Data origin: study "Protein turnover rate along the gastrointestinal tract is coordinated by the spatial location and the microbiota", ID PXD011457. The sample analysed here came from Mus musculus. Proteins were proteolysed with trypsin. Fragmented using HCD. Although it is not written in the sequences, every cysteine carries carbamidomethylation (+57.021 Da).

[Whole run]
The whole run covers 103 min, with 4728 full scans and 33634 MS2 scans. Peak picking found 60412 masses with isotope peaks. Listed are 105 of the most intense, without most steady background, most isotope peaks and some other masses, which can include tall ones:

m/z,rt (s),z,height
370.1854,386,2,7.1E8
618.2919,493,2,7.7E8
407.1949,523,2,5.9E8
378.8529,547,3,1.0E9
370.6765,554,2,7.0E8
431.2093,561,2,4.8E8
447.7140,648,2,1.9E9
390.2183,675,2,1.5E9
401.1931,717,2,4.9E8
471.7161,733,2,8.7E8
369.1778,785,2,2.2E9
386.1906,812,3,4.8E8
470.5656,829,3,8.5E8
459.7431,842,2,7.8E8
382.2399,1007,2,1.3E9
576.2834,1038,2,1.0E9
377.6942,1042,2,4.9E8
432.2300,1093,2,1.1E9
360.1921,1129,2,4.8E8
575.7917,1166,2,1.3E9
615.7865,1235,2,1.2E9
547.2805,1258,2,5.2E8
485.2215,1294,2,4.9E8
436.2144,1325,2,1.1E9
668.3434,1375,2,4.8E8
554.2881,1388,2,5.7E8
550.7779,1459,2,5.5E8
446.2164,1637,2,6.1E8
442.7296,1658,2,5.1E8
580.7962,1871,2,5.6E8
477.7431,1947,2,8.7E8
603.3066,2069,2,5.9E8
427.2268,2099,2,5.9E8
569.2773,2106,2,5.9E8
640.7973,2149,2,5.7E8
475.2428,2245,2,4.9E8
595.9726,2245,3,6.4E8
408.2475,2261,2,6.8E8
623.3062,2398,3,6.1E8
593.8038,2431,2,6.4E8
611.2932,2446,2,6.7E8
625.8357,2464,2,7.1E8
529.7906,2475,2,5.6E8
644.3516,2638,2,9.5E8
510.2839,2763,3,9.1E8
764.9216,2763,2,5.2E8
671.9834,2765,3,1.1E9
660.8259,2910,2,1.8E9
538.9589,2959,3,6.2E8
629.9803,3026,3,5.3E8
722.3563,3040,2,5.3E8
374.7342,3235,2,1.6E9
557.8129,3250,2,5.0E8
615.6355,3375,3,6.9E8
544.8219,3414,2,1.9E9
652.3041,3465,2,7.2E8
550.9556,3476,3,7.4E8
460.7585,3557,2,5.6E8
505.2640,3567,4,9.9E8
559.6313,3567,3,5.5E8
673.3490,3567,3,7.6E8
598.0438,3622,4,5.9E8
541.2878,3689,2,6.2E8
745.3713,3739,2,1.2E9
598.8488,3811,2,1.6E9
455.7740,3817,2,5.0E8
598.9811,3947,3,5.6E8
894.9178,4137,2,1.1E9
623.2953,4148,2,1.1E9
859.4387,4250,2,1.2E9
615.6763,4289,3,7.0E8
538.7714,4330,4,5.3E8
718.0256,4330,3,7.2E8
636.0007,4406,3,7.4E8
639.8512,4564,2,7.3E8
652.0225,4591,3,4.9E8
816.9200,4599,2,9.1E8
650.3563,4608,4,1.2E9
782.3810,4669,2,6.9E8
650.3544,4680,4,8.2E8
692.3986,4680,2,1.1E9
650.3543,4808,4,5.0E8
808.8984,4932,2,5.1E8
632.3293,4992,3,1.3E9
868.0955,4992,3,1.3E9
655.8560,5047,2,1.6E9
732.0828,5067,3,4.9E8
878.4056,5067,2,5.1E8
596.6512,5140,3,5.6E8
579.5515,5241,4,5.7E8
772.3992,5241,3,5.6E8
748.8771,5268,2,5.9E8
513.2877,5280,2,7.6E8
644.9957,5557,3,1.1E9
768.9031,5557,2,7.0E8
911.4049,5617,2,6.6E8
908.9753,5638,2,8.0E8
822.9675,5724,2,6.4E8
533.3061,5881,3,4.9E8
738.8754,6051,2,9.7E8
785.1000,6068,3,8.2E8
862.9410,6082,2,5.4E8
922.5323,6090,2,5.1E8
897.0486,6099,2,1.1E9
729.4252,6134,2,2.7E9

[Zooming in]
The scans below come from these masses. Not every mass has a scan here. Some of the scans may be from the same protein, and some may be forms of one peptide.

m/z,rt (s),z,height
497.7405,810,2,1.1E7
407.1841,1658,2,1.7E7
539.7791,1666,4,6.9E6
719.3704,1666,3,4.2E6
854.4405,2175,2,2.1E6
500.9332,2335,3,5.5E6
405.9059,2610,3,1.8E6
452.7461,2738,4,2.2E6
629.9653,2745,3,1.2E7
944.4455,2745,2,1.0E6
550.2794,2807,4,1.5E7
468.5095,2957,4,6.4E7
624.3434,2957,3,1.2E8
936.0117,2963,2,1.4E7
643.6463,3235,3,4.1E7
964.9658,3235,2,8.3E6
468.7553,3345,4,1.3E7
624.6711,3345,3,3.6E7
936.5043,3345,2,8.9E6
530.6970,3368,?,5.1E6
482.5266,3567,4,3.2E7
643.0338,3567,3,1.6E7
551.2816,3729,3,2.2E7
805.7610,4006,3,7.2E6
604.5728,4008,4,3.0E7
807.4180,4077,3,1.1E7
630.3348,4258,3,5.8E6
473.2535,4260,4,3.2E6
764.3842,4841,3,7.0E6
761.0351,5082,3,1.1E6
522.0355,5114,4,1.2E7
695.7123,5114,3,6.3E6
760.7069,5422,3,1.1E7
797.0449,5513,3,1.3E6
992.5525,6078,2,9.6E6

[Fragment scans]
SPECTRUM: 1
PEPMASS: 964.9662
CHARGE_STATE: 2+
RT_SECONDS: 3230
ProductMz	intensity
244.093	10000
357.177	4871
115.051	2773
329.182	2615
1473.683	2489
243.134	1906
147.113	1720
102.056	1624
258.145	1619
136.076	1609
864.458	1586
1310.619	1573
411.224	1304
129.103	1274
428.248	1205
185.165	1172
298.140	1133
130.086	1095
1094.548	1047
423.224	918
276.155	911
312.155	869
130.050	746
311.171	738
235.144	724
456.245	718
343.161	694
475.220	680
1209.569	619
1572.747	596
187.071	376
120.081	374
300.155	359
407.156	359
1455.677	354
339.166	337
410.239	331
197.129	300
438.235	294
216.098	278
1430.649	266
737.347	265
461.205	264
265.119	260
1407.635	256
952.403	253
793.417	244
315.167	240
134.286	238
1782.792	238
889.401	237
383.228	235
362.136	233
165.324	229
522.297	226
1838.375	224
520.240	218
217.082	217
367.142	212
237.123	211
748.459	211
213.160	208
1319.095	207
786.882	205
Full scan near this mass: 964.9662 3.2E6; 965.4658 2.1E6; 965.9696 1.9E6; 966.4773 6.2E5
Labelled peaks: immonium E = 102.056 | b2 = 115.051 | immonium F = 120.081 | y1-H2O = 129.103 | y1-NH3 = 130.086 | immonium Y = 136.076 | y1 = 147.113 | int. LV-CO = 185.165 | int. GE = 187.071 | int. LV = 213.160 | a3 = 216.098 | int. TD = 217.082 | int. YT-CO = 237.123 | int. EL = 243.134 | b3 = 244.093 | y2-H2O = 258.145 | int. YT = 265.119 | y2 = 276.155 | int. GEL = 300.155 | a4 = 329.182 | b4-H2O = 339.166 | b4 = 357.177 | y3 = 423.224 | a5 = 428.248 | b5-H2O = 438.235 | b5 = 456.245 | y4 = 522.297 | y12++ = 737.347 | y13++ = 786.882 | y6 = 793.417 | y7 = 864.458 | y9 = 1094.548 | y10 = 1209.569 | y11 = 1310.619 | b13 = 1407.635 | y12-H2O = 1455.677 | y12 = 1473.683 | y13 = 1572.747
Potential peptides: {"GGELVYTDTEARDVFEK": "confident"}

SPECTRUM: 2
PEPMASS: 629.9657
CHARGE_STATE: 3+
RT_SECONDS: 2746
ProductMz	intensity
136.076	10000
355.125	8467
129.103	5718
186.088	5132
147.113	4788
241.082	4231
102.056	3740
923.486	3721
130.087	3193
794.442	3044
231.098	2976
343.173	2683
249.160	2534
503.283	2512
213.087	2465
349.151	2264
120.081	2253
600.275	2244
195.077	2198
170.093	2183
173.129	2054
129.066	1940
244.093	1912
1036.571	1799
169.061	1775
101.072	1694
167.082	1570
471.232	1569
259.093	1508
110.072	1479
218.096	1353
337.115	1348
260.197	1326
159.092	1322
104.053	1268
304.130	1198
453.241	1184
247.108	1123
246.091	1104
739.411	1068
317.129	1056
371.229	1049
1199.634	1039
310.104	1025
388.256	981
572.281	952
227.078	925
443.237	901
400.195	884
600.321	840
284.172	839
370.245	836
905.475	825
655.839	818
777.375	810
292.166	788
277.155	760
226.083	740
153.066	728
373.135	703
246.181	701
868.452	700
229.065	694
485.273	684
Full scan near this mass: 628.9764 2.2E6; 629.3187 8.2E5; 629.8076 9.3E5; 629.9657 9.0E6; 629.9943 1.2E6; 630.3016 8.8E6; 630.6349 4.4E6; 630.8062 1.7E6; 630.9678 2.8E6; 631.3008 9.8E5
Labelled peaks: immonium Q = 101.072 | a1 = 102.056 | immonium M = 104.053 | y1-H2O = 129.103 | y1-NH3 = 130.087 | immonium Y = 136.076 | y1 = 147.113 | int. GQ = 186.088 | int. NM-CO = 218.096 | int. EN-H2O = 226.083 | a2 = 231.098 | b2-H2O = 241.082 | int. EN = 244.093 | int. NM = 246.091 | int. YI-CO = 249.160 | b2 = 259.093 | y2 = 260.197 | int. YI = 277.155 | int. YK = 292.166 | int. MGQ = 317.129 | int. GQY = 349.151 | b3-H2O = 355.125 | y3-H2O = 370.245 | y3-NH3 = 371.229 | b3 = 373.135 | y3 = 388.256 | y7-H2O++ = 453.241 | y4-H2O = 485.273 | y4 = 503.283 | y9++ = 600.321 | y10-NH3++ = 655.839 | y6 = 794.442 | y7-H2O = 905.475 | y7 = 923.486 | y8 = 1036.571 | y9 = 1199.634
Potential peptides: {"EENMGQYIEYKDQIK": "confident"}

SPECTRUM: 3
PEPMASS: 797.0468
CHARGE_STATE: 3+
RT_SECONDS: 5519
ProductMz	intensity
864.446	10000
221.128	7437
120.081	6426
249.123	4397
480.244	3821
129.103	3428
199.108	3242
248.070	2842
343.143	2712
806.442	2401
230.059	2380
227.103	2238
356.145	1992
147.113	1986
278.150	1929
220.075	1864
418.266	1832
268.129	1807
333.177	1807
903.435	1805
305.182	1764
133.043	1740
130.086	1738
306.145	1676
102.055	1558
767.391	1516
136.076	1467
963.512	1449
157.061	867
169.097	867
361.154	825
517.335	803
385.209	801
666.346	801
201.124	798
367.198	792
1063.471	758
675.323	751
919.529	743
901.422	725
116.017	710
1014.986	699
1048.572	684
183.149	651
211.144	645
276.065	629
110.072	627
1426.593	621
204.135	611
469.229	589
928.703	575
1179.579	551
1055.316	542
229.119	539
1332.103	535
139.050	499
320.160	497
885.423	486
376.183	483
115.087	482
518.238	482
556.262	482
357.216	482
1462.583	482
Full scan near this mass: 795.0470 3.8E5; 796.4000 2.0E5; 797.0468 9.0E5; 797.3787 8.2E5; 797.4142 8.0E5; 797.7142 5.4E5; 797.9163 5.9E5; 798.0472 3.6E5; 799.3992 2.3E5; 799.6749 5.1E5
Labelled peaks: immonium E = 102.055 | immonium F = 120.081 | y1-H2O = 129.103 | y1-NH3 = 130.086 | a1 = 133.043 | y1 = 147.113 | int. PT = 199.108 | int. SI = 201.124 | a2 = 220.075 | int. ID = 229.119 | b2-H2O = 230.059 | b2 = 248.070 | int. DC = 276.065 | y3 = 333.177 | b3-H2O = 343.143 | b3 = 361.154 | int. VPTS = 385.209 | y4 = 480.244 | y6 = 666.346 | b6 = 675.323 | y7 = 767.391 | y8 = 864.446 | b8-H2O = 885.423 | b8 = 903.435 | y9 = 963.512 | y18++ = 1014.986 | b9 = 1063.471 | y11 = 1179.579
Potential peptides: {"CSIASRIDCFSEVPTSVFGEK": "confident"}

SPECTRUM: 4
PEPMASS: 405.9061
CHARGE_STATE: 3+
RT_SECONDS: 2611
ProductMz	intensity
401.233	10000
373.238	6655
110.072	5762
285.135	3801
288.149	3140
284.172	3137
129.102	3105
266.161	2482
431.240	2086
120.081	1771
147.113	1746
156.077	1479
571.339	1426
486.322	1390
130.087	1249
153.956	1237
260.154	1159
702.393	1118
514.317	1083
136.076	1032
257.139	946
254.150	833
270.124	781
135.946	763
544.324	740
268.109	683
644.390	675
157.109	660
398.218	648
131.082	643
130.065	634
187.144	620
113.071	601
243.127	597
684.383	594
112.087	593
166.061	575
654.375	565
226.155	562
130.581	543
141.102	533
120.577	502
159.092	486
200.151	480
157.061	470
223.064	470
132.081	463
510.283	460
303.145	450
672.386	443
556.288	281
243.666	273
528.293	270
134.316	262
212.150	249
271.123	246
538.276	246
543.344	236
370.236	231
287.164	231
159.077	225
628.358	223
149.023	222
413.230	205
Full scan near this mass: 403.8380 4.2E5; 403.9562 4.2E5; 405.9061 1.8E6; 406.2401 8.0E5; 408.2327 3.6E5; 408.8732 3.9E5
Labelled peaks: immonium H = 110.072 | immonium R-NH3 = 112.087 | immonium F = 120.081 | y1-H2O = 129.102 | y1-NH3 = 130.087 | int. GT-CO = 131.082 | y1 = 147.113 | int. GT = 159.077 | int. FH-CO = 257.139 | a2 = 260.154 | y2-H2O = 266.161 | b2-NH3 = 271.123 | y2 = 284.172 | int. FH = 285.135 | b2 = 288.149 | a3 = 373.238 | int. IFH = 398.218 | b3 = 401.233 | y3-H2O = 413.230 | y3 = 431.240 | a4 = 486.322 | b4 = 514.317 | a5 = 543.344 | y4 = 544.324 | b5 = 571.339 | a6 = 644.390 | b6-H2O = 654.375 | b6 = 672.386 | y6-H2O = 684.383 | y6 = 702.393
Potential peptides: {"RMLIGTIFHK": "confident"}

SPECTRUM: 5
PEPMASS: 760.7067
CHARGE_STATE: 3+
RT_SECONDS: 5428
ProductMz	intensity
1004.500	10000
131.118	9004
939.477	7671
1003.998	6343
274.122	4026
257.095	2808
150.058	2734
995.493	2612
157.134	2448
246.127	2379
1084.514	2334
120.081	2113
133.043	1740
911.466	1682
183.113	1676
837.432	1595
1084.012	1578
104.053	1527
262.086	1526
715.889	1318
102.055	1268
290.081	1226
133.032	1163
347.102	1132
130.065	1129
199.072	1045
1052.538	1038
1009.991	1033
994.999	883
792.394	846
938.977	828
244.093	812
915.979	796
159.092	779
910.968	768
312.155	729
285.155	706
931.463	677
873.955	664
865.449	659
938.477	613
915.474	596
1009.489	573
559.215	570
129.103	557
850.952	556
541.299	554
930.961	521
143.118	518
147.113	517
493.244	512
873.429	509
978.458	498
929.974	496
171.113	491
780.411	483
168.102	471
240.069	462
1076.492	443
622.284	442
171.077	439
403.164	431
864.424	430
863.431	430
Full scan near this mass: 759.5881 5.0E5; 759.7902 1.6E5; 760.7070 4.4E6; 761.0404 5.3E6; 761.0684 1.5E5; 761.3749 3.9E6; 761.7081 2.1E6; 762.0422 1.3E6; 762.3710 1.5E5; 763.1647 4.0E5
Labelled peaks: immonium E = 102.055 | immonium M = 104.053 | immonium F = 120.081 | immonium C(cam) = 133.043 | y1 = 150.058 | a2 = 246.127 | b2 = 274.122 | int. NGL = 285.155 | int. CEG = 347.102 | b3 = 403.164 | y12++ = 715.889 | y13++ = 780.411 | y14++ = 837.432 | y15++ = 910.968 | y16-NH3++ = 930.961 | y16-NH3++ 13C = 931.463 | y16++ = 939.477 | y17-H2O++ = 994.999 | y17-NH3++ = 995.493 | y17++ = 1003.998 | y17++ 13C = 1004.500 | b17++ = 1009.489 | b17++ 13C = 1009.991 | y18++ = 1084.012 | y18++ 13C = 1084.514
Potential peptides: {"LCEGFNEVLRQCRIANGLM": "confident"}

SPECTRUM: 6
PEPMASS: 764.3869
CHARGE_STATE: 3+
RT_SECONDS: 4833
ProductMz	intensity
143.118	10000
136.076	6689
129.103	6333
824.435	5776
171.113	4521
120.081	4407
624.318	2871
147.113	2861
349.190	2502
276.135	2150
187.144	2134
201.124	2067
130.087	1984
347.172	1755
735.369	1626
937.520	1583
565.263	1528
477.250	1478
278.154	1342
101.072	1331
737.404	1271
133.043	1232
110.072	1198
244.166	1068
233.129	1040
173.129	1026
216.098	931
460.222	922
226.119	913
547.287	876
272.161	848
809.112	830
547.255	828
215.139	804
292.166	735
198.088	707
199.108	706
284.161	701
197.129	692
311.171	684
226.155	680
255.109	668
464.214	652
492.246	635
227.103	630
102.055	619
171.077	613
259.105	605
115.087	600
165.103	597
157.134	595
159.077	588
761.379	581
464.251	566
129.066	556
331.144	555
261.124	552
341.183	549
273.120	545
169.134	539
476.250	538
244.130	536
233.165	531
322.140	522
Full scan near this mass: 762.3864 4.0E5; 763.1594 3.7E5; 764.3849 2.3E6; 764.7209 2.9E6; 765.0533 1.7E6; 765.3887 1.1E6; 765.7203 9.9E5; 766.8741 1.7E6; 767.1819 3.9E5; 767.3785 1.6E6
Labelled peaks: immonium Q = 101.072 | immonium F = 120.081 | y1-H2O = 129.103 | y1-NH3 = 130.087 | immonium Y = 136.076 | a2 = 143.118 | y1 = 147.113 | int. TG = 159.077 | b2 = 171.113 | int. VT-CO = 173.129 | int. TI-CO = 187.144 | int. TI-H2O = 197.129 | int. NT-H2O = 198.088 | int. VT = 201.124 | int. TI = 215.139 | int. NT = 216.098 | int. KD = 244.130 | a3 = 244.166 | int. GNT-H2O = 255.109 | int. SGN = 259.105 | y2-NH3 = 261.124 | b3 = 272.161 | int. GNT = 273.120 | int. FQ = 276.135 | y2 = 278.154 | int. YK = 292.166 | b4-H2O = 311.171 | int. TGY = 322.140 | int. QAM = 331.144 | int. KDP = 341.183 | int. FQA = 347.172 | y3 = 349.190 | y4-NH3 = 460.222 | int. GYKD = 464.214 | a5 = 464.251 | int. SLFQ = 476.250 | y4 = 477.250 | b5 = 492.246 | y5 = 624.318 | b7 = 735.369 | y6 = 737.404 | y7 = 824.435 | y8 = 937.520
Potential peptides: {"AVTGYKDPYSGNTISLFQAMK": "confident"}

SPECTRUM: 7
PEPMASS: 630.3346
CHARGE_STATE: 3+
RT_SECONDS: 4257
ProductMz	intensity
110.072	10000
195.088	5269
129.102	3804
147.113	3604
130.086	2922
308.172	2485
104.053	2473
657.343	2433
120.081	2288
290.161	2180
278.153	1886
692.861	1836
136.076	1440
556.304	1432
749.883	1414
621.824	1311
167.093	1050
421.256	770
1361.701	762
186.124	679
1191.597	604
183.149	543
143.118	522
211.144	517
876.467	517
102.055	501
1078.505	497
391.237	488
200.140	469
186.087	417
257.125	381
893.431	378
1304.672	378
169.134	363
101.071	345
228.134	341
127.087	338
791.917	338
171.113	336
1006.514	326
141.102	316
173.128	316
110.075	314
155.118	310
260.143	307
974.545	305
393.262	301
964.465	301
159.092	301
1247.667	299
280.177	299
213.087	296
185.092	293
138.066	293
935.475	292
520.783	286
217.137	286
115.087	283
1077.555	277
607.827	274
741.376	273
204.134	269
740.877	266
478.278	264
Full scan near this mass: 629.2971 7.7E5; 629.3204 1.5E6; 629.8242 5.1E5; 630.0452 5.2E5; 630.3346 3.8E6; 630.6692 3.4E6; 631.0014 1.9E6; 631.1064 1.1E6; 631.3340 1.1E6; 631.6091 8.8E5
Labelled peaks: immonium M = 104.053 | immonium H = 110.072 | immonium F = 120.081 | y1-H2O = 129.102 | y1-NH3 = 130.086 | int. GI-CO = 143.118 | y1 = 147.113 | a2 = 167.093 | int. GI = 171.113 | int. AN = 186.087 | b2 = 195.088 | int. NL-CO = 200.140 | int. NL = 228.134 | int. AAN = 257.125 | y2-H2O = 260.143 | y2 = 278.153 | a3 = 280.177 | b3-H2O = 290.161 | b3 = 308.172 | y3 = 391.237 | a4 = 393.262 | b4 = 421.256 | b5 = 478.278 | b10++ = 520.783 | b11++ = 556.304 | b12++ = 621.824 | b13++ = 657.343 | b14++ = 692.861 | b15-H2O++ = 740.877 | b15-NH3++ = 741.376 | b15++ = 749.883 | y17++ = 876.467
Potential peptides: {"HGIIGFTRSAAMAANLMK": "confident"}

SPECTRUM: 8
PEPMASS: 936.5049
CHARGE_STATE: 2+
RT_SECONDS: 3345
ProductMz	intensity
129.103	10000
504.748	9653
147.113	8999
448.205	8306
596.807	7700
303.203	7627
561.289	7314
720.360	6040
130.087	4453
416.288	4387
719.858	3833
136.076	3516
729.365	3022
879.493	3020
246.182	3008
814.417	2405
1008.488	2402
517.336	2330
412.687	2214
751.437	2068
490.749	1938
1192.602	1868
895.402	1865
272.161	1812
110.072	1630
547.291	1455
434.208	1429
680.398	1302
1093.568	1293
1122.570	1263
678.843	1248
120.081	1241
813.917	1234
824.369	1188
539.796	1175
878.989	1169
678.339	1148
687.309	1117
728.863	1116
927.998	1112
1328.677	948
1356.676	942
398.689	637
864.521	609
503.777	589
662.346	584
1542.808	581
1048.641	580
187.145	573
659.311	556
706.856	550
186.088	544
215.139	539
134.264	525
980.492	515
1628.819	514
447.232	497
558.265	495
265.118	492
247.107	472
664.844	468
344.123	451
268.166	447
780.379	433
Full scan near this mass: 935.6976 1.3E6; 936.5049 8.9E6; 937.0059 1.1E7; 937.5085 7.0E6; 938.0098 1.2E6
Labelled peaks: immonium H = 110.072 | y1-H2O = 129.103 | y1-NH3 = 130.087 | immonium Y = 136.076 | y1 = 147.113 | int. GQ = 186.088 | int. TL-CO = 187.145 | int. TL = 215.139 | y2 = 246.182 | int. YT-H2O = 247.107 | int. YT = 265.118 | int. TLG = 272.161 | y3 = 303.203 | y4 = 416.288 | b8++ = 448.205 | b9++ = 504.748 | y5 = 517.336 | b5 = 558.265 | b10++ = 561.289 | b11++ = 596.807 | a6 = 659.311 | b12++ = 678.339 | b12++ 13C = 678.843 | y6 = 680.398 | b6 = 687.309 | b13-H2O++ = 719.858 | b13-H2O++ 13C = 720.360 | b13++ = 728.863 | y7 = 751.437 | b15++ = 813.917 | b15++ 13C = 814.417 | b7 = 824.369 | y8 = 864.521 | y16++ = 878.989 | b8 = 895.402 | prec-NH3++ = 927.998 | a9 = 980.492 | b9 = 1008.488 | y10 = 1048.641 | b11 = 1192.602
Potential peptides: {"N[+0.9840]GQTREHALLAYTLGVK": "confident"}

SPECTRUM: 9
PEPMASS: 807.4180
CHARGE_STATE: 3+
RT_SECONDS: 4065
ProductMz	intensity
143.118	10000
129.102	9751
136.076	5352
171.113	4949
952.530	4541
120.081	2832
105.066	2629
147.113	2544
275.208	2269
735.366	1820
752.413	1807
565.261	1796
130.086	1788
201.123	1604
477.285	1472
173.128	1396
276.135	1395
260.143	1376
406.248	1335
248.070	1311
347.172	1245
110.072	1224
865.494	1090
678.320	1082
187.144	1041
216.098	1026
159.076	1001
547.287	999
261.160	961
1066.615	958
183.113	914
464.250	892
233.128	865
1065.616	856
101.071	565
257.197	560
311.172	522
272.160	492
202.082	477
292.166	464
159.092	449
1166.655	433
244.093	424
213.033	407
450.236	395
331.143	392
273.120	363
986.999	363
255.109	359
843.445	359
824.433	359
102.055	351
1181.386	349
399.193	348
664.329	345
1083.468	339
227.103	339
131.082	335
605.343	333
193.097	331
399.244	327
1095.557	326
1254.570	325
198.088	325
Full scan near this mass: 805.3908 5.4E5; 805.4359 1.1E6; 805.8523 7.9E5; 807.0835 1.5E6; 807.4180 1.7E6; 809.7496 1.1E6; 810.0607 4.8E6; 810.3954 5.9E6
Labelled peaks: immonium Q = 101.071 | immonium F = 120.081 | y1-H2O = 129.102 | y1-NH3 = 130.086 | int. TG-CO = 131.082 | immonium Y = 136.076 | a2 = 143.118 | y1 = 147.113 | int. TG = 159.076 | b2 = 171.113 | int. VT-CO = 173.128 | int. VT-H2O = 183.113 | int. NT-H2O = 198.088 | int. VT = 201.123 | int. NT = 216.098 | int. GNT-H2O = 255.109 | y2-H2O = 257.197 | int. MK = 260.143 | int. LF = 261.160 | b3 = 272.160 | int. GNT = 273.120 | y2 = 275.208 | int. FQ = 276.135 | int. YK = 292.166 | b4-H2O = 311.172 | int. QAM = 331.143 | int. FQA = 347.172 | y3 = 406.248 | int. TGYK = 450.236 | y4 = 477.285 | y5 = 605.343 | b7 = 735.366 | y6 = 752.413 | y7 = 865.494 | y8 = 952.530 | y9 = 1065.616 | y9 13C = 1066.615 | y10 = 1166.655
Potential peptides: {"AVTGYKDPYSGNTISLFQAMKK with an M+1 precursor": "fairly confident", "AVTGYKDPYSGN[+0.9840]TISLFQAMKK": "doubtful"}
The extra dalton could be deamidation or an isotope peak.

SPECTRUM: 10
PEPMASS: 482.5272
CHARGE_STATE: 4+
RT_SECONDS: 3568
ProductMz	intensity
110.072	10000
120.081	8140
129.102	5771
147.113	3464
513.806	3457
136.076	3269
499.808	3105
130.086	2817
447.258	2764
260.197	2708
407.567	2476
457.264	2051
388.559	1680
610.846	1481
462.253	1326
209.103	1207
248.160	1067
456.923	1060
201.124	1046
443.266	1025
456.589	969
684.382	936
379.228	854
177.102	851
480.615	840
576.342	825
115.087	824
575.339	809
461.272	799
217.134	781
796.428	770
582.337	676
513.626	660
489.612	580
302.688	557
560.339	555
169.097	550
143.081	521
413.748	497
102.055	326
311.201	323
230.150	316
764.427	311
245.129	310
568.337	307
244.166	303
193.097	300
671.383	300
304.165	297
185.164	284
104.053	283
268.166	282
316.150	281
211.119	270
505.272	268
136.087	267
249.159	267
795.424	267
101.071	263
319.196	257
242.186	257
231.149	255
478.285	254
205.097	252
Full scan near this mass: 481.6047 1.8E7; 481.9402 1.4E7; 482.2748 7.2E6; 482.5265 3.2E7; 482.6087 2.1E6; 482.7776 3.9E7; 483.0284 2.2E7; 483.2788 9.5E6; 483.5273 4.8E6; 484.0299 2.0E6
Labelled peaks: immonium E = 102.055 | immonium H = 110.072 | int. AA-CO = 115.087 | immonium F = 120.081 | y1-H2O = 129.102 | y1-NH3 = 130.086 | int. AA = 143.081 | y1 = 147.113 | int. GF-CO = 177.102 | int. SL = 201.124 | int. GF = 205.097 | b2-NH3 = 211.119 | y2-H2O = 230.150 | y2 = 248.160 | int. GFV = 304.165 | y3 = 319.196 | b10+++ = 388.559 | b11+++ = 407.567 | b7++ = 413.748 | b12+++ = 456.589 | b12+++ 13C = 456.923 | b8++ = 457.264 | y5 = 461.272 | b13+++ = 489.612 | b9++ = 513.806 | y6 = 560.339 | b10++ = 582.337 | b11++ = 610.846 | b12++ = 684.382 | y8 = 764.427
Potential peptides: {"ARLRSLESLHGFVAAATK": "confident"}

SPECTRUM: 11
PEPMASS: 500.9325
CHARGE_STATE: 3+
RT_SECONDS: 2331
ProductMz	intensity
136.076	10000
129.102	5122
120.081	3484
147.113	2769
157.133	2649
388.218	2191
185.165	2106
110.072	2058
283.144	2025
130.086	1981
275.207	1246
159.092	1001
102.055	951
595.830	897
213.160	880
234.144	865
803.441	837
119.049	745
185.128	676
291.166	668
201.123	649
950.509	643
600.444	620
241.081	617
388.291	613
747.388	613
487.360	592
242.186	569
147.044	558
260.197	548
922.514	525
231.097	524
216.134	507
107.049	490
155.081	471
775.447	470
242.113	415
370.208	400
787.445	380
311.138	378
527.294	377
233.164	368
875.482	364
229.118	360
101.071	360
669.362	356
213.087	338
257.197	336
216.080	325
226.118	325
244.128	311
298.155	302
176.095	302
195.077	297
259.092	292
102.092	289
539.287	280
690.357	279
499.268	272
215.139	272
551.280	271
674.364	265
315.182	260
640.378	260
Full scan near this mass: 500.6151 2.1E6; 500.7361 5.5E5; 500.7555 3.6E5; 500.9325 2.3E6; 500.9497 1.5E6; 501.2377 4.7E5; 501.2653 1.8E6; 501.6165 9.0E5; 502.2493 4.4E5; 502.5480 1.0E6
Labelled peaks: immonium Q = 101.071 | immonium E = 102.055 | immonium F = 120.081 | y1-H2O = 129.102 | y1-NH3 = 130.086 | immonium Y = 136.076 | y1 = 147.113 | int. PG = 155.081 | y2-H2O = 216.134 | y2 = 234.144 | int. PGS = 242.113 | a2 = 283.144 | y3 = 291.166 | b2 = 311.138 | y4-H2O = 370.208 | y4 = 388.218 | int. IQRE = 527.294 | y9++ = 539.287 | y5 = 551.280 | y10++ = 595.830 | y11++ = 669.362 | a7 = 922.514 | b7 = 950.509
Potential peptides: {"YFIQREIYPGSK": "confident"}

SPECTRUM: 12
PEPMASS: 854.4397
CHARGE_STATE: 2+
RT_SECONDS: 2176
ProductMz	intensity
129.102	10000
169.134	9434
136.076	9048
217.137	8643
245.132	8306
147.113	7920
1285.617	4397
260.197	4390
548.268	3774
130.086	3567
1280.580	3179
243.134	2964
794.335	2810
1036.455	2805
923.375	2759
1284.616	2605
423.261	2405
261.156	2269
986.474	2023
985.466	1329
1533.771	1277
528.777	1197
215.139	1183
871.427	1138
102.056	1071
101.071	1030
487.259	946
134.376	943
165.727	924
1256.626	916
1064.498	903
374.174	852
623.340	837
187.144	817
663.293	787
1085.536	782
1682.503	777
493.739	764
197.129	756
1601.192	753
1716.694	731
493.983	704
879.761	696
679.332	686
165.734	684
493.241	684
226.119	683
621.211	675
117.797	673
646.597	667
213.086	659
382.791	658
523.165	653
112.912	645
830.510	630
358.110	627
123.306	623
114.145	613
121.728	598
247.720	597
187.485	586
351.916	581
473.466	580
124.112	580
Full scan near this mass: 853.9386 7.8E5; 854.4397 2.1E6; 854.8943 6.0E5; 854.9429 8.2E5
Labelled peaks: immonium Q = 101.071 | immonium E = 102.056 | y1-H2O = 129.102 | y1-NH3 = 130.086 | immonium Y = 136.076 | y1 = 147.113 | y2 = 260.197 | y3 = 423.261 | b9++ = 493.241 | b9++ 13C = 493.739 | y5 = 623.340 | b8 = 871.427 | b9 = 985.466 | b9 13C = 986.474 | a12 = 1256.626 | b12 = 1284.616 | b12 13C = 1285.617
Potential peptides: {"IAQTARDDNVAEYLK with an M+1 precursor": "fairly confident"}

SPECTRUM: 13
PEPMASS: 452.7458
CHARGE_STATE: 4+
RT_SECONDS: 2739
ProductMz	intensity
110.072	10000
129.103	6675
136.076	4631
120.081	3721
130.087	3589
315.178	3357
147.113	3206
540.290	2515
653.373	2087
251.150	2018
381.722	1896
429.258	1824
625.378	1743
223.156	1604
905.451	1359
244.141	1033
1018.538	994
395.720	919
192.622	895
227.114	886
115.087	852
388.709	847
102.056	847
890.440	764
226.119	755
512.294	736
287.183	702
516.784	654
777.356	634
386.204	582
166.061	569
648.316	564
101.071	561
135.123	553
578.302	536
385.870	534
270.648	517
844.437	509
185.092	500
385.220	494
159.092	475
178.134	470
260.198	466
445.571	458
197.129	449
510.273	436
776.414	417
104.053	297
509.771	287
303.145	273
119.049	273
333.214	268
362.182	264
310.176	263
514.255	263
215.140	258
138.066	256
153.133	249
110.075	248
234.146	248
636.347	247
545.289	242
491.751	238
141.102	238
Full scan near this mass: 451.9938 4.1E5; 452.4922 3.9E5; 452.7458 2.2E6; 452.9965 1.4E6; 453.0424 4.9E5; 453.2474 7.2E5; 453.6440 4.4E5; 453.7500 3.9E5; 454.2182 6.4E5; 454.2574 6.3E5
Labelled peaks: immonium Q = 101.071 | immonium E = 102.056 | immonium H = 110.072 | immonium F = 120.081 | y1-H2O = 129.103 | y1-NH3 = 130.087 | immonium Y = 136.076 | y1 = 147.113 | int. LH-CO = 223.156 | int. PQ = 226.119 | b2-NH3 = 227.114 | b2 = 244.141 | int. LH = 251.150 | b5++ = 270.648 | a3 = 287.183 | y2 = 310.176 | b3 = 315.178 | y8+++ = 385.870 | y8+++ 13C = 386.204 | y5++ = 388.709 | b7++ = 395.720 | y7++ = 509.771 | a5 = 512.294 | b9++ = 516.784 | b5 = 540.290 | y8++ = 578.302 | a6 = 625.378 | b6-NH3 = 636.347 | b6 = 653.373 | y5 = 776.414 | y6 = 905.451 | y7 = 1018.538
Potential peptides: {"SRAPQLHLEYRFYK": "confident"}

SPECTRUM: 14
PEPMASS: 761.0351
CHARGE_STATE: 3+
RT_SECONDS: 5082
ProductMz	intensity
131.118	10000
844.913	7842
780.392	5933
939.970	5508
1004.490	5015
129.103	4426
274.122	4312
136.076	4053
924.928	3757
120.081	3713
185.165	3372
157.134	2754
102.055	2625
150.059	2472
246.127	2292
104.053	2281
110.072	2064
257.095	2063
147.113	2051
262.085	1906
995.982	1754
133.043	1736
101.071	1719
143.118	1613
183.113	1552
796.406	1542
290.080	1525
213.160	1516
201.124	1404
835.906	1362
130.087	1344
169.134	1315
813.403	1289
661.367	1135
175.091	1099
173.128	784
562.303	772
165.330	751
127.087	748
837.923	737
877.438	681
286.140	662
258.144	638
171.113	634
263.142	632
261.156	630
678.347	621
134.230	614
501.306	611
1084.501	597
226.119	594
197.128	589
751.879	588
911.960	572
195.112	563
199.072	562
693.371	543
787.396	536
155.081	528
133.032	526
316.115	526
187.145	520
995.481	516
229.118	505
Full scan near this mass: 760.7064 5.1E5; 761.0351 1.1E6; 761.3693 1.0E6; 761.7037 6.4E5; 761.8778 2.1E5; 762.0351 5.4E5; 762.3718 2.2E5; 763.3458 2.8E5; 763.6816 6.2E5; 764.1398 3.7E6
Relative to scan 5, the neutral mass is about 0.99 Da heavier. The peaks in common include that scan's b2 and y1. Shifted by that mass, divided by the ion's charge: scan 5's y14++ to 837.923, y16++ to 939.970, y17++ to 1004.490, y18++ to 1084.501.
Labelled peaks: immonium Q = 101.071 | immonium E = 102.055 | immonium M = 104.053 | immonium F = 120.081 | immonium C(cam) = 133.043 | y1 = 150.059 | a2 = 246.127 | y2 = 263.142 | b2 = 274.122 | int. N[+0.9840]GL = 286.140 | y14++ = 837.923 | y16++ = 939.970 | y17-H2O++ = 995.481 | y17-NH3++ = 995.982 | y17++ = 1004.490 | y18++ = 1084.501
Potential peptides: {"LCEGFNEVLRQCRIAN[+0.9840]GLM": "leaning", "LCEGFN[+0.9840]EVLRQCRIANGLM": "doubtful"}
Too few site-determining ions to place the modification firmly.

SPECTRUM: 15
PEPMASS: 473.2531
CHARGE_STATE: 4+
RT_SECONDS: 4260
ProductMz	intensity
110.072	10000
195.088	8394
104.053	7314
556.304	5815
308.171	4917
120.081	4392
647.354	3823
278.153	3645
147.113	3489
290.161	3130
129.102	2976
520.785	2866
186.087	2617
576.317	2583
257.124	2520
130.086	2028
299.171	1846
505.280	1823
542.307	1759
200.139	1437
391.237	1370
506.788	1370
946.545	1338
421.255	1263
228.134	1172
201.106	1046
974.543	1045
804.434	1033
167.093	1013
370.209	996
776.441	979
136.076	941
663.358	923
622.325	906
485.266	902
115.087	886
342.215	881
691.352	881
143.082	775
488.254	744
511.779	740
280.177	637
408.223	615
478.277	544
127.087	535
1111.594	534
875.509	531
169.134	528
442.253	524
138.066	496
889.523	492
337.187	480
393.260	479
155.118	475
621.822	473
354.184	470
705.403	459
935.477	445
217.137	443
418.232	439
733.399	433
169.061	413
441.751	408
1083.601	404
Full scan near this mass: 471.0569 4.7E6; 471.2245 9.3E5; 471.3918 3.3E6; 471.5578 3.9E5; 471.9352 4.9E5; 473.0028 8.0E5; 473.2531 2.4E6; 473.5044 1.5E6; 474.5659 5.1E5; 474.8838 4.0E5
Labelled peaks: immonium M = 104.053 | immonium H = 110.072 | int. AA-CO = 115.087 | immonium F = 120.081 | y1-H2O = 129.102 | y1-NH3 = 130.086 | int. AA = 143.082 | y1 = 147.113 | a2 = 167.093 | int. AN = 186.087 | b2 = 195.088 | int. NL-CO = 200.139 | int. NL = 228.134 | int. AAN = 257.124 | y2 = 278.153 | a3 = 280.177 | b3-H2O = 290.161 | int. ANL = 299.171 | b3 = 308.171 | int. AANL = 370.209 | y3 = 391.237 | a4 = 393.260 | b4 = 421.255 | b8++ = 441.751 | b8++ 13C = 442.253 | b5 = 478.277 | b9++ = 485.266 | y4-NH3 = 488.254 | y4 = 505.280 | b10-H2O++ = 511.779 | b10++ = 520.785 | b11++ = 556.304 | y5 = 576.317 | b12++ = 621.822 | b12++ 13C = 622.325 | y6 = 647.354 | a11 = 1083.601 | b11 = 1111.594
Potential peptides: {"HGIIGFTRSAAMAANLMK with an M+1 precursor": "confident"}

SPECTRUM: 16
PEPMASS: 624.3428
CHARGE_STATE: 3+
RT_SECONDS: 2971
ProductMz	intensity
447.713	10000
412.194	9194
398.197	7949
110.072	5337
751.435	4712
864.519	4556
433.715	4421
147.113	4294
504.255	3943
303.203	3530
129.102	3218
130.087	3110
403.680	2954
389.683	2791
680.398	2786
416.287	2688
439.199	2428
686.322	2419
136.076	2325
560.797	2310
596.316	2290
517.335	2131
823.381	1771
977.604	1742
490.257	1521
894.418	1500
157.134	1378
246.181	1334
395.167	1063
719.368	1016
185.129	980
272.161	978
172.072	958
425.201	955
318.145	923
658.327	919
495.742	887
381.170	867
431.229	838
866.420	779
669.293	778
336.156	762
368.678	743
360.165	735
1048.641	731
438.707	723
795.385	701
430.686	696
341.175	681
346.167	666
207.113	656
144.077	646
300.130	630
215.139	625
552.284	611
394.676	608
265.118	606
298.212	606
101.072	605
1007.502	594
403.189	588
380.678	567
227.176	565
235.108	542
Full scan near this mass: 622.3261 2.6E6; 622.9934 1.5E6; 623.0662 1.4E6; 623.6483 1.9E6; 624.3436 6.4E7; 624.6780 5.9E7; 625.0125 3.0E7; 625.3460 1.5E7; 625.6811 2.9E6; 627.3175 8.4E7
Compared with scan 8, this peptide measures about 0.99 Da lighter. Shared peaks include that scan's y2, y3, y4, y5, y6, y7, y8 and y10. Moved by the same mass, divided by the ion's charge: scan 8's b6 to 686.322, b7 to 823.381, b8 to 894.418, b8++ to 447.713, b9 to 1007.502.
Labelled peaks: immonium Q = 101.072 | immonium H = 110.072 | y1-H2O = 129.102 | y1-NH3 = 130.087 | immonium Y = 136.076 | a2 = 144.077 | y1 = 147.113 | int. AL-CO = 157.134 | b2 = 172.072 | int. AL = 185.129 | int. AY-CO = 207.113 | int. TL = 215.139 | int. LL = 227.176 | int. AY = 235.108 | y2 = 246.181 | int. YT = 265.118 | int. TLG = 272.161 | int. ALL = 298.212 | b3 = 300.130 | y3 = 303.203 | int. AYT-H2O = 318.145 | int. AYT = 336.156 | b7-H2O++ = 403.189 | b7-NH3++ = 403.680 | b7++ = 412.194 | y4 = 416.287 | b8-H2O++ = 438.707 | b8-NH3++ = 439.199 | b8++ = 447.713 | b9-NH3++ = 495.742 | b9++ = 504.255 | y5 = 517.335 | b10-NH3++ = 552.284 | b10++ = 560.797 | b11++ = 596.316 | a6 = 658.327 | b6-NH3 = 669.293 | y6 = 680.398 | b6 = 686.322 | b13-H2O++ = 719.368 | y7 = 751.435 | a7 = 795.385 | b7 = 823.381 | y8 = 864.519 | a8 = 866.420 | b8 = 894.418 | y9 = 977.604 | b9 = 1007.502 | y10 = 1048.641
Potential peptides: {"NGQTREHALLAYTLGVK": "confident"}

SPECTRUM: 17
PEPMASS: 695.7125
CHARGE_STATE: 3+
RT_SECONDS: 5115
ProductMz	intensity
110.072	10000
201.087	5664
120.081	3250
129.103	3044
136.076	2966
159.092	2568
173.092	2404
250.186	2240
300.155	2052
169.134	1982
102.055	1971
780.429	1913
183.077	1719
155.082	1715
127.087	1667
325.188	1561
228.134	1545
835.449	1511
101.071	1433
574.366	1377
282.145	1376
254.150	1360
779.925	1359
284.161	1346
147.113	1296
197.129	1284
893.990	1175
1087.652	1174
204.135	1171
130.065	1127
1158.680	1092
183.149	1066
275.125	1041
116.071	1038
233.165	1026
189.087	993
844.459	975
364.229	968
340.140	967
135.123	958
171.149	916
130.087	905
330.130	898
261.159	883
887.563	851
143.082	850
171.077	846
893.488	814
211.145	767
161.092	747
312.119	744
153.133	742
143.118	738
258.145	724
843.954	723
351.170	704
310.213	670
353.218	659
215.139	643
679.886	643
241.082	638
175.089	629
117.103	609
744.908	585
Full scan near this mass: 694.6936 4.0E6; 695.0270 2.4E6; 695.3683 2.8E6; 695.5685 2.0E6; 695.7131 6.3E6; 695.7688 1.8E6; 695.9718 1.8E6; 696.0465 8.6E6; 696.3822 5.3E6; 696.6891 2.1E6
Labelled peaks: immonium Q = 101.071 | a1 = 102.055 | y1-H2O = 129.103 | y2-NH3++ = 130.065 | y1-NH3 = 130.087 | y1 = 147.113 | a2 = 173.092 | b2-H2O = 183.077 | b2 = 201.087 | y2-H2O = 258.145 | b3-H2O = 282.145 | b3 = 300.155 | int. AEE-H2O = 312.119 | int. AEE = 330.130 | y12++ = 679.886 | y14++ = 779.925 | y14++ 13C = 780.429 | y15-NH3++ = 835.449 | y15++ = 843.954 | y15++ 13C = 844.459 | y7 = 887.563 | y16++ = 893.488 | y16++ 13C = 893.990 | y9 = 1087.652 | y10 = 1158.680
Potential peptides: {"EAVVQAEEAAAEITRKLEK": "confident"}

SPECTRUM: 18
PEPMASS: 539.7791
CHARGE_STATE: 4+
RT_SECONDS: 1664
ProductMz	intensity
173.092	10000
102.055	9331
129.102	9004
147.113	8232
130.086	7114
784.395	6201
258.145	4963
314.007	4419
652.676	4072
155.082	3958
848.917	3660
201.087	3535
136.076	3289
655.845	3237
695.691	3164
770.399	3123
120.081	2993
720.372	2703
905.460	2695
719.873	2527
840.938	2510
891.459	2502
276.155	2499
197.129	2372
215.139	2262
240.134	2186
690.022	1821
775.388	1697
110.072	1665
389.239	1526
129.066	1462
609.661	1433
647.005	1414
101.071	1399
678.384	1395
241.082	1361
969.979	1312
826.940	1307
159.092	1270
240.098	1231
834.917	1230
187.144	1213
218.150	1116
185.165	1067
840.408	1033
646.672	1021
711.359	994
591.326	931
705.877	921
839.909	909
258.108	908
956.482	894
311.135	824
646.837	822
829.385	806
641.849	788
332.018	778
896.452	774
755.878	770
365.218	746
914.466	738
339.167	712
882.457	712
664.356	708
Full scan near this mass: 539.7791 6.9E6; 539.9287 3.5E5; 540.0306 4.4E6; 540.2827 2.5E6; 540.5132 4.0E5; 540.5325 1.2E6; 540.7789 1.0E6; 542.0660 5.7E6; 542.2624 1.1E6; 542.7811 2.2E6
Labelled peaks: immonium Q = 101.071 | immonium E = 102.055 | y1-H2O = 129.102 | y1-NH3 = 130.086 | y1 = 147.113 | a2 = 173.092 | b2 = 201.087 | int. EQ-H2O = 240.098 | int. EQ = 258.108 | y2-H2O = 258.145 | y2 = 276.155 | y3 = 389.239 | y15+++ = 609.661 | b11-H2O++ = 646.837 | y16+++ = 652.676 | b11++ = 655.845 | y17+++ = 695.691 | b13++ = 755.878 | y6 = 775.388 | b7 = 784.395
Potential peptides: {"AEEQAVRQRELAEQELEK": "confident"}

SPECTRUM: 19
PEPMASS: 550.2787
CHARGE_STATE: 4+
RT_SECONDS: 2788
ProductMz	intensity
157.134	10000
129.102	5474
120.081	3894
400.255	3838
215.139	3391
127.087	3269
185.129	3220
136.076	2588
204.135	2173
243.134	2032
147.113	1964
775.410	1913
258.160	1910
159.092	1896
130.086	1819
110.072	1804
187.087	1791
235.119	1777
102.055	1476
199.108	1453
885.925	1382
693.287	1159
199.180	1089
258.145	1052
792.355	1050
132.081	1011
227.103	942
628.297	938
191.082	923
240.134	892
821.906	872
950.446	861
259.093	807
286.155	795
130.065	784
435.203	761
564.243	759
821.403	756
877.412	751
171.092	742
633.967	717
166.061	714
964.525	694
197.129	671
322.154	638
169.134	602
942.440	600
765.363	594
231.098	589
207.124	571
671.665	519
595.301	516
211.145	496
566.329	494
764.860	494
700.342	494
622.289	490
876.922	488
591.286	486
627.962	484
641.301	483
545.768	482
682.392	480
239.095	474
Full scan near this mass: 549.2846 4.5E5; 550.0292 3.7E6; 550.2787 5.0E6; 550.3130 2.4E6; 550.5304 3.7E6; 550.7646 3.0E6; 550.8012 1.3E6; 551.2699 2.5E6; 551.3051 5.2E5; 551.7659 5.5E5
Labelled peaks: immonium E = 102.055 | immonium H = 110.072 | y1-H2O = 129.102 | y1-NH3 = 130.086 | y1 = 147.113 | a2 = 157.134 | b2 = 185.129 | y2-NH3 = 258.145 | y3 = 435.203 | prec-NH3++++ = 545.768 | y4 = 564.243 | y10++ = 622.289 | y15+++ = 633.967 | y16+++ = 671.665 | y5 = 693.287 | y11++ = 700.342 | y12++ = 764.860 | y12++ 13C = 765.363 | y6 = 792.355 | y13++ = 821.403 | y13++ 13C = 821.906 | y14-H2O++ = 876.922 | y14-NH3++ = 877.412 | y14++ = 885.925 | y15++ = 950.446
Potential peptides: {"ALLEEIERHGEKVEECQK with an M+1 precursor": "confident"}

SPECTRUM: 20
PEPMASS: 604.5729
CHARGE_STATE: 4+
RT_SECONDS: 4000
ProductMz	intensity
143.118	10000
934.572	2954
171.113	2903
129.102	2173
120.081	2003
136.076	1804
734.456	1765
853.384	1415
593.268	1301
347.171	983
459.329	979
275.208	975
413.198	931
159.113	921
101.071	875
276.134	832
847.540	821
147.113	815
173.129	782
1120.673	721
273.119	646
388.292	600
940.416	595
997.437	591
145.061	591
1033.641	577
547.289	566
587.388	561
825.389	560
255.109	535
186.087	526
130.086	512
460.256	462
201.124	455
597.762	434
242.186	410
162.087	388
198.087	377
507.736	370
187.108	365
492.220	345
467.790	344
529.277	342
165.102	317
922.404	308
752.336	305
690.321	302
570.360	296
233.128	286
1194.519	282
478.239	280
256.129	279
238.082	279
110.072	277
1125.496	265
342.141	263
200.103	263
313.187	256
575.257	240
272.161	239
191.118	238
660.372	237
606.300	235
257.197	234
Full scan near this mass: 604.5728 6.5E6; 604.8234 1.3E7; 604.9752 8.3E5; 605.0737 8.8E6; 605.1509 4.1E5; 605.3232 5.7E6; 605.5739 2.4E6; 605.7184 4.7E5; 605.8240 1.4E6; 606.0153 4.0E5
Labelled peaks: immonium Q = 101.071 | immonium F = 120.081 | y1-H2O = 129.102 | y1-NH3 = 130.086 | immonium Y = 136.076 | a2 = 143.118 | int. SG = 145.061 | y1 = 147.113 | int. SV-CO = 159.113 | b2 = 171.113 | int. VT-CO = 173.129 | int. GQ = 186.087 | int. SV = 187.108 | int. QA = 200.103 | int. VT = 201.124 | int. LK = 242.186 | int. SGQ-H2O = 255.109 | y2-H2O = 257.197 | b3 = 272.161 | int. SGQ = 273.119 | y2 = 275.208 | int. FQ = 276.134 | int. QAL = 313.187 | int. FQA = 347.171 | y3 = 388.292 | y4 = 459.329 | int. LFQA = 460.256 | y8++ = 467.790 | int. TGYR = 478.239 | int. GYRD = 492.220 | y5-NH3 = 570.360 | y5 = 587.388 | y6 = 734.456 | y7 = 847.540 | y8 = 934.572 | y9 = 1033.641 | y10 = 1120.673
Potential peptides: {"AVTGYRDPYSGQSVSLFQALKK": "confident"}

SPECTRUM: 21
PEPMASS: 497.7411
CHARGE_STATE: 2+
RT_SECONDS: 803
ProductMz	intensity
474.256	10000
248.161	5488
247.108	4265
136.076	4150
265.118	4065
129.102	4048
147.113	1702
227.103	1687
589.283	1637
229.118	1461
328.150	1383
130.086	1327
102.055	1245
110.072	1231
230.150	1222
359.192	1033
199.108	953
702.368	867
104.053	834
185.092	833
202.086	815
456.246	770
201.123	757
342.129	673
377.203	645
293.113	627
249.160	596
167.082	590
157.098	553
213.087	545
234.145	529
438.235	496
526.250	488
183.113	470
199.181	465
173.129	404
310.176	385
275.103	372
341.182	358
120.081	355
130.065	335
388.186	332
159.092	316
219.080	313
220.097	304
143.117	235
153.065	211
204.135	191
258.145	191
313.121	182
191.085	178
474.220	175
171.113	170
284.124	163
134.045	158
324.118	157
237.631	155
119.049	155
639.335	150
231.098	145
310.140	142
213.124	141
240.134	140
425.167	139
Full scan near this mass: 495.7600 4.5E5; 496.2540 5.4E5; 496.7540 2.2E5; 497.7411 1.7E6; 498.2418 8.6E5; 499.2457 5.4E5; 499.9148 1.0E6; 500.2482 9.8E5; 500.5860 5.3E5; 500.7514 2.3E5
Labelled peaks: a1 = 102.055 | y1-H2O = 129.102 | y1-NH3 = 130.086 | immonium Y = 136.076 | y1 = 147.113 | int. DP-CO = 185.092 | int. PE-CO = 199.108 | int. DP = 213.087 | int. PE = 227.103 | y4-NH3++ = 229.118 | y2-H2O = 230.150 | int. ET = 231.098 | y4++ = 237.631 | y2 = 248.161 | a2 = 265.118 | b2-H2O = 275.103 | b2 = 293.113 | int. PET-H2O = 310.140 | int. DPE-H2O = 324.118 | int. PET = 328.150 | int. DPE = 342.129 | y3-H2O = 359.192 | y3 = 377.203 | b3-H2O = 388.186 | y4-H2O = 456.246 | y4 = 474.256 | y5 = 589.283 | y6 = 702.368
Potential peptides: {"EYIDPETK": "confident"}

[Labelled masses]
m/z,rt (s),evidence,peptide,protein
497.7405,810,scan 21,EYIDPETK,Csnk1g3 (or a close relative)
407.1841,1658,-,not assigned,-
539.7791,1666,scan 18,AEEQAVRQRELAEQELEK,Plec
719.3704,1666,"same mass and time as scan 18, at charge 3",AEEQAVRQRELAEQELEK,Plec
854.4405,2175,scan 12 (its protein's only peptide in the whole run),IAQTARDDNVAEYLK with an M+1 precursor,Tmcc1 (rests on one peptide)
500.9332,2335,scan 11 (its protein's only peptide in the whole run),YFIQREIYPGSK,Mdp1 (rests on one peptide)
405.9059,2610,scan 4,RMLIGTIFHK,Pon3
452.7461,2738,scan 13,SRAPQLHLEYRFYK,Csnk1g3 (or a close relative)
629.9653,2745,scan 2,EENMGQYIEYKDQIK,Hpgd
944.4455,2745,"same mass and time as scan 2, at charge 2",EENMGQYIEYKDQIK,Hpgd
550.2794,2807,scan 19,ALLEEIERHGEKVEECQK with an M+1 precursor,Plec
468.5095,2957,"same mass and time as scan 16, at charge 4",NGQTREHALLAYTLGVK,Eef1a1 (or a close relative)
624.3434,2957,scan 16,NGQTREHALLAYTLGVK,Eef1a1 (or a close relative)
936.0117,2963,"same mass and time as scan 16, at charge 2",NGQTREHALLAYTLGVK,Eef1a1 (or a close relative)
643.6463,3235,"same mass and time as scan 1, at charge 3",GGELVYTDTEARDVFEK,Plec
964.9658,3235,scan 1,GGELVYTDTEARDVFEK,Plec
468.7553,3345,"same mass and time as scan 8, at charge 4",N[+0.9840]GQTREHALLAYTLGVK,Eef1a1 (or a close relative)
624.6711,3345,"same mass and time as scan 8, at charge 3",N[+0.9840]GQTREHALLAYTLGVK,Eef1a1 (or a close relative)
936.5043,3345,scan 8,N[+0.9840]GQTREHALLAYTLGVK,Eef1a1 (or a close relative)
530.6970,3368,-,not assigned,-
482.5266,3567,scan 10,ARLRSLESLHGFVAAATK,Plec
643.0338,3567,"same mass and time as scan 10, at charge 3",ARLRSLESLHGFVAAATK,Plec
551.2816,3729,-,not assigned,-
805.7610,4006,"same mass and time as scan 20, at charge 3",AVTGYRDPYSGQSVSLFQALKK,Plec
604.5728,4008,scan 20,AVTGYRDPYSGQSVSLFQALKK,Plec
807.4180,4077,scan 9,AVTGYKDPYSGNTISLFQAMKK with an M+1 precursor,Plec
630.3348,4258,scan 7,HGIIGFTRSAAMAANLMK,Hpgd
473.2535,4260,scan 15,HGIIGFTRSAAMAANLMK with an M+1 precursor,Hpgd
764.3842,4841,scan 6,AVTGYKDPYSGNTISLFQAMK,Plec
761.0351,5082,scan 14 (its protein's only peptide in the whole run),LCEGFNEVLRQCRIAN[+0.9840]GLM (site uncertain),Chchd2 (rests on one peptide)
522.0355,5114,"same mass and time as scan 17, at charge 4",EAVVQAEEAAAEITRKLEK,Nop56
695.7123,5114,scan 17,EAVVQAEEAAAEITRKLEK,Nop56
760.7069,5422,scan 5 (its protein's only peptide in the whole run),LCEGFNEVLRQCRIANGLM,Chchd2 (rests on one peptide)
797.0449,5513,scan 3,CSIASRIDCFSEVPTSVFGEK,Nop56
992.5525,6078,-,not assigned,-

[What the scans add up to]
- Scans 1, 6, 9, 10, 18, 19 and 20: 7 peptides of Plectin (Plec, Q9QXS1). These scans cover residues 755-772, 1398-1415, 1824-1841, 3035-3051, 3245-3266 and 3576-3597 of its 4691 residues.
- Scans 2, 7 and 15: 2 peptides of 15-hydroxyprostaglandin dehydrogenase [NAD(+)] (Hpgd, Q8VCC1). These scans cover residues 156-173 and 197-211 of its 269 residues.
- Scans 3 and 17: 2 peptides of Nucleolar protein 56 (Nop56, Q9D6Z1). These scans cover residues 376-396 and 423-441 of its 580 residues.
- Scans 13 and 21: 2 peptides of Casein kinase I isoform gamma-3 (Csnk1g3, Q8C4X2). These scans cover residues 78-91 and 191-198 of its 424 residues. Each could also come from a close relative.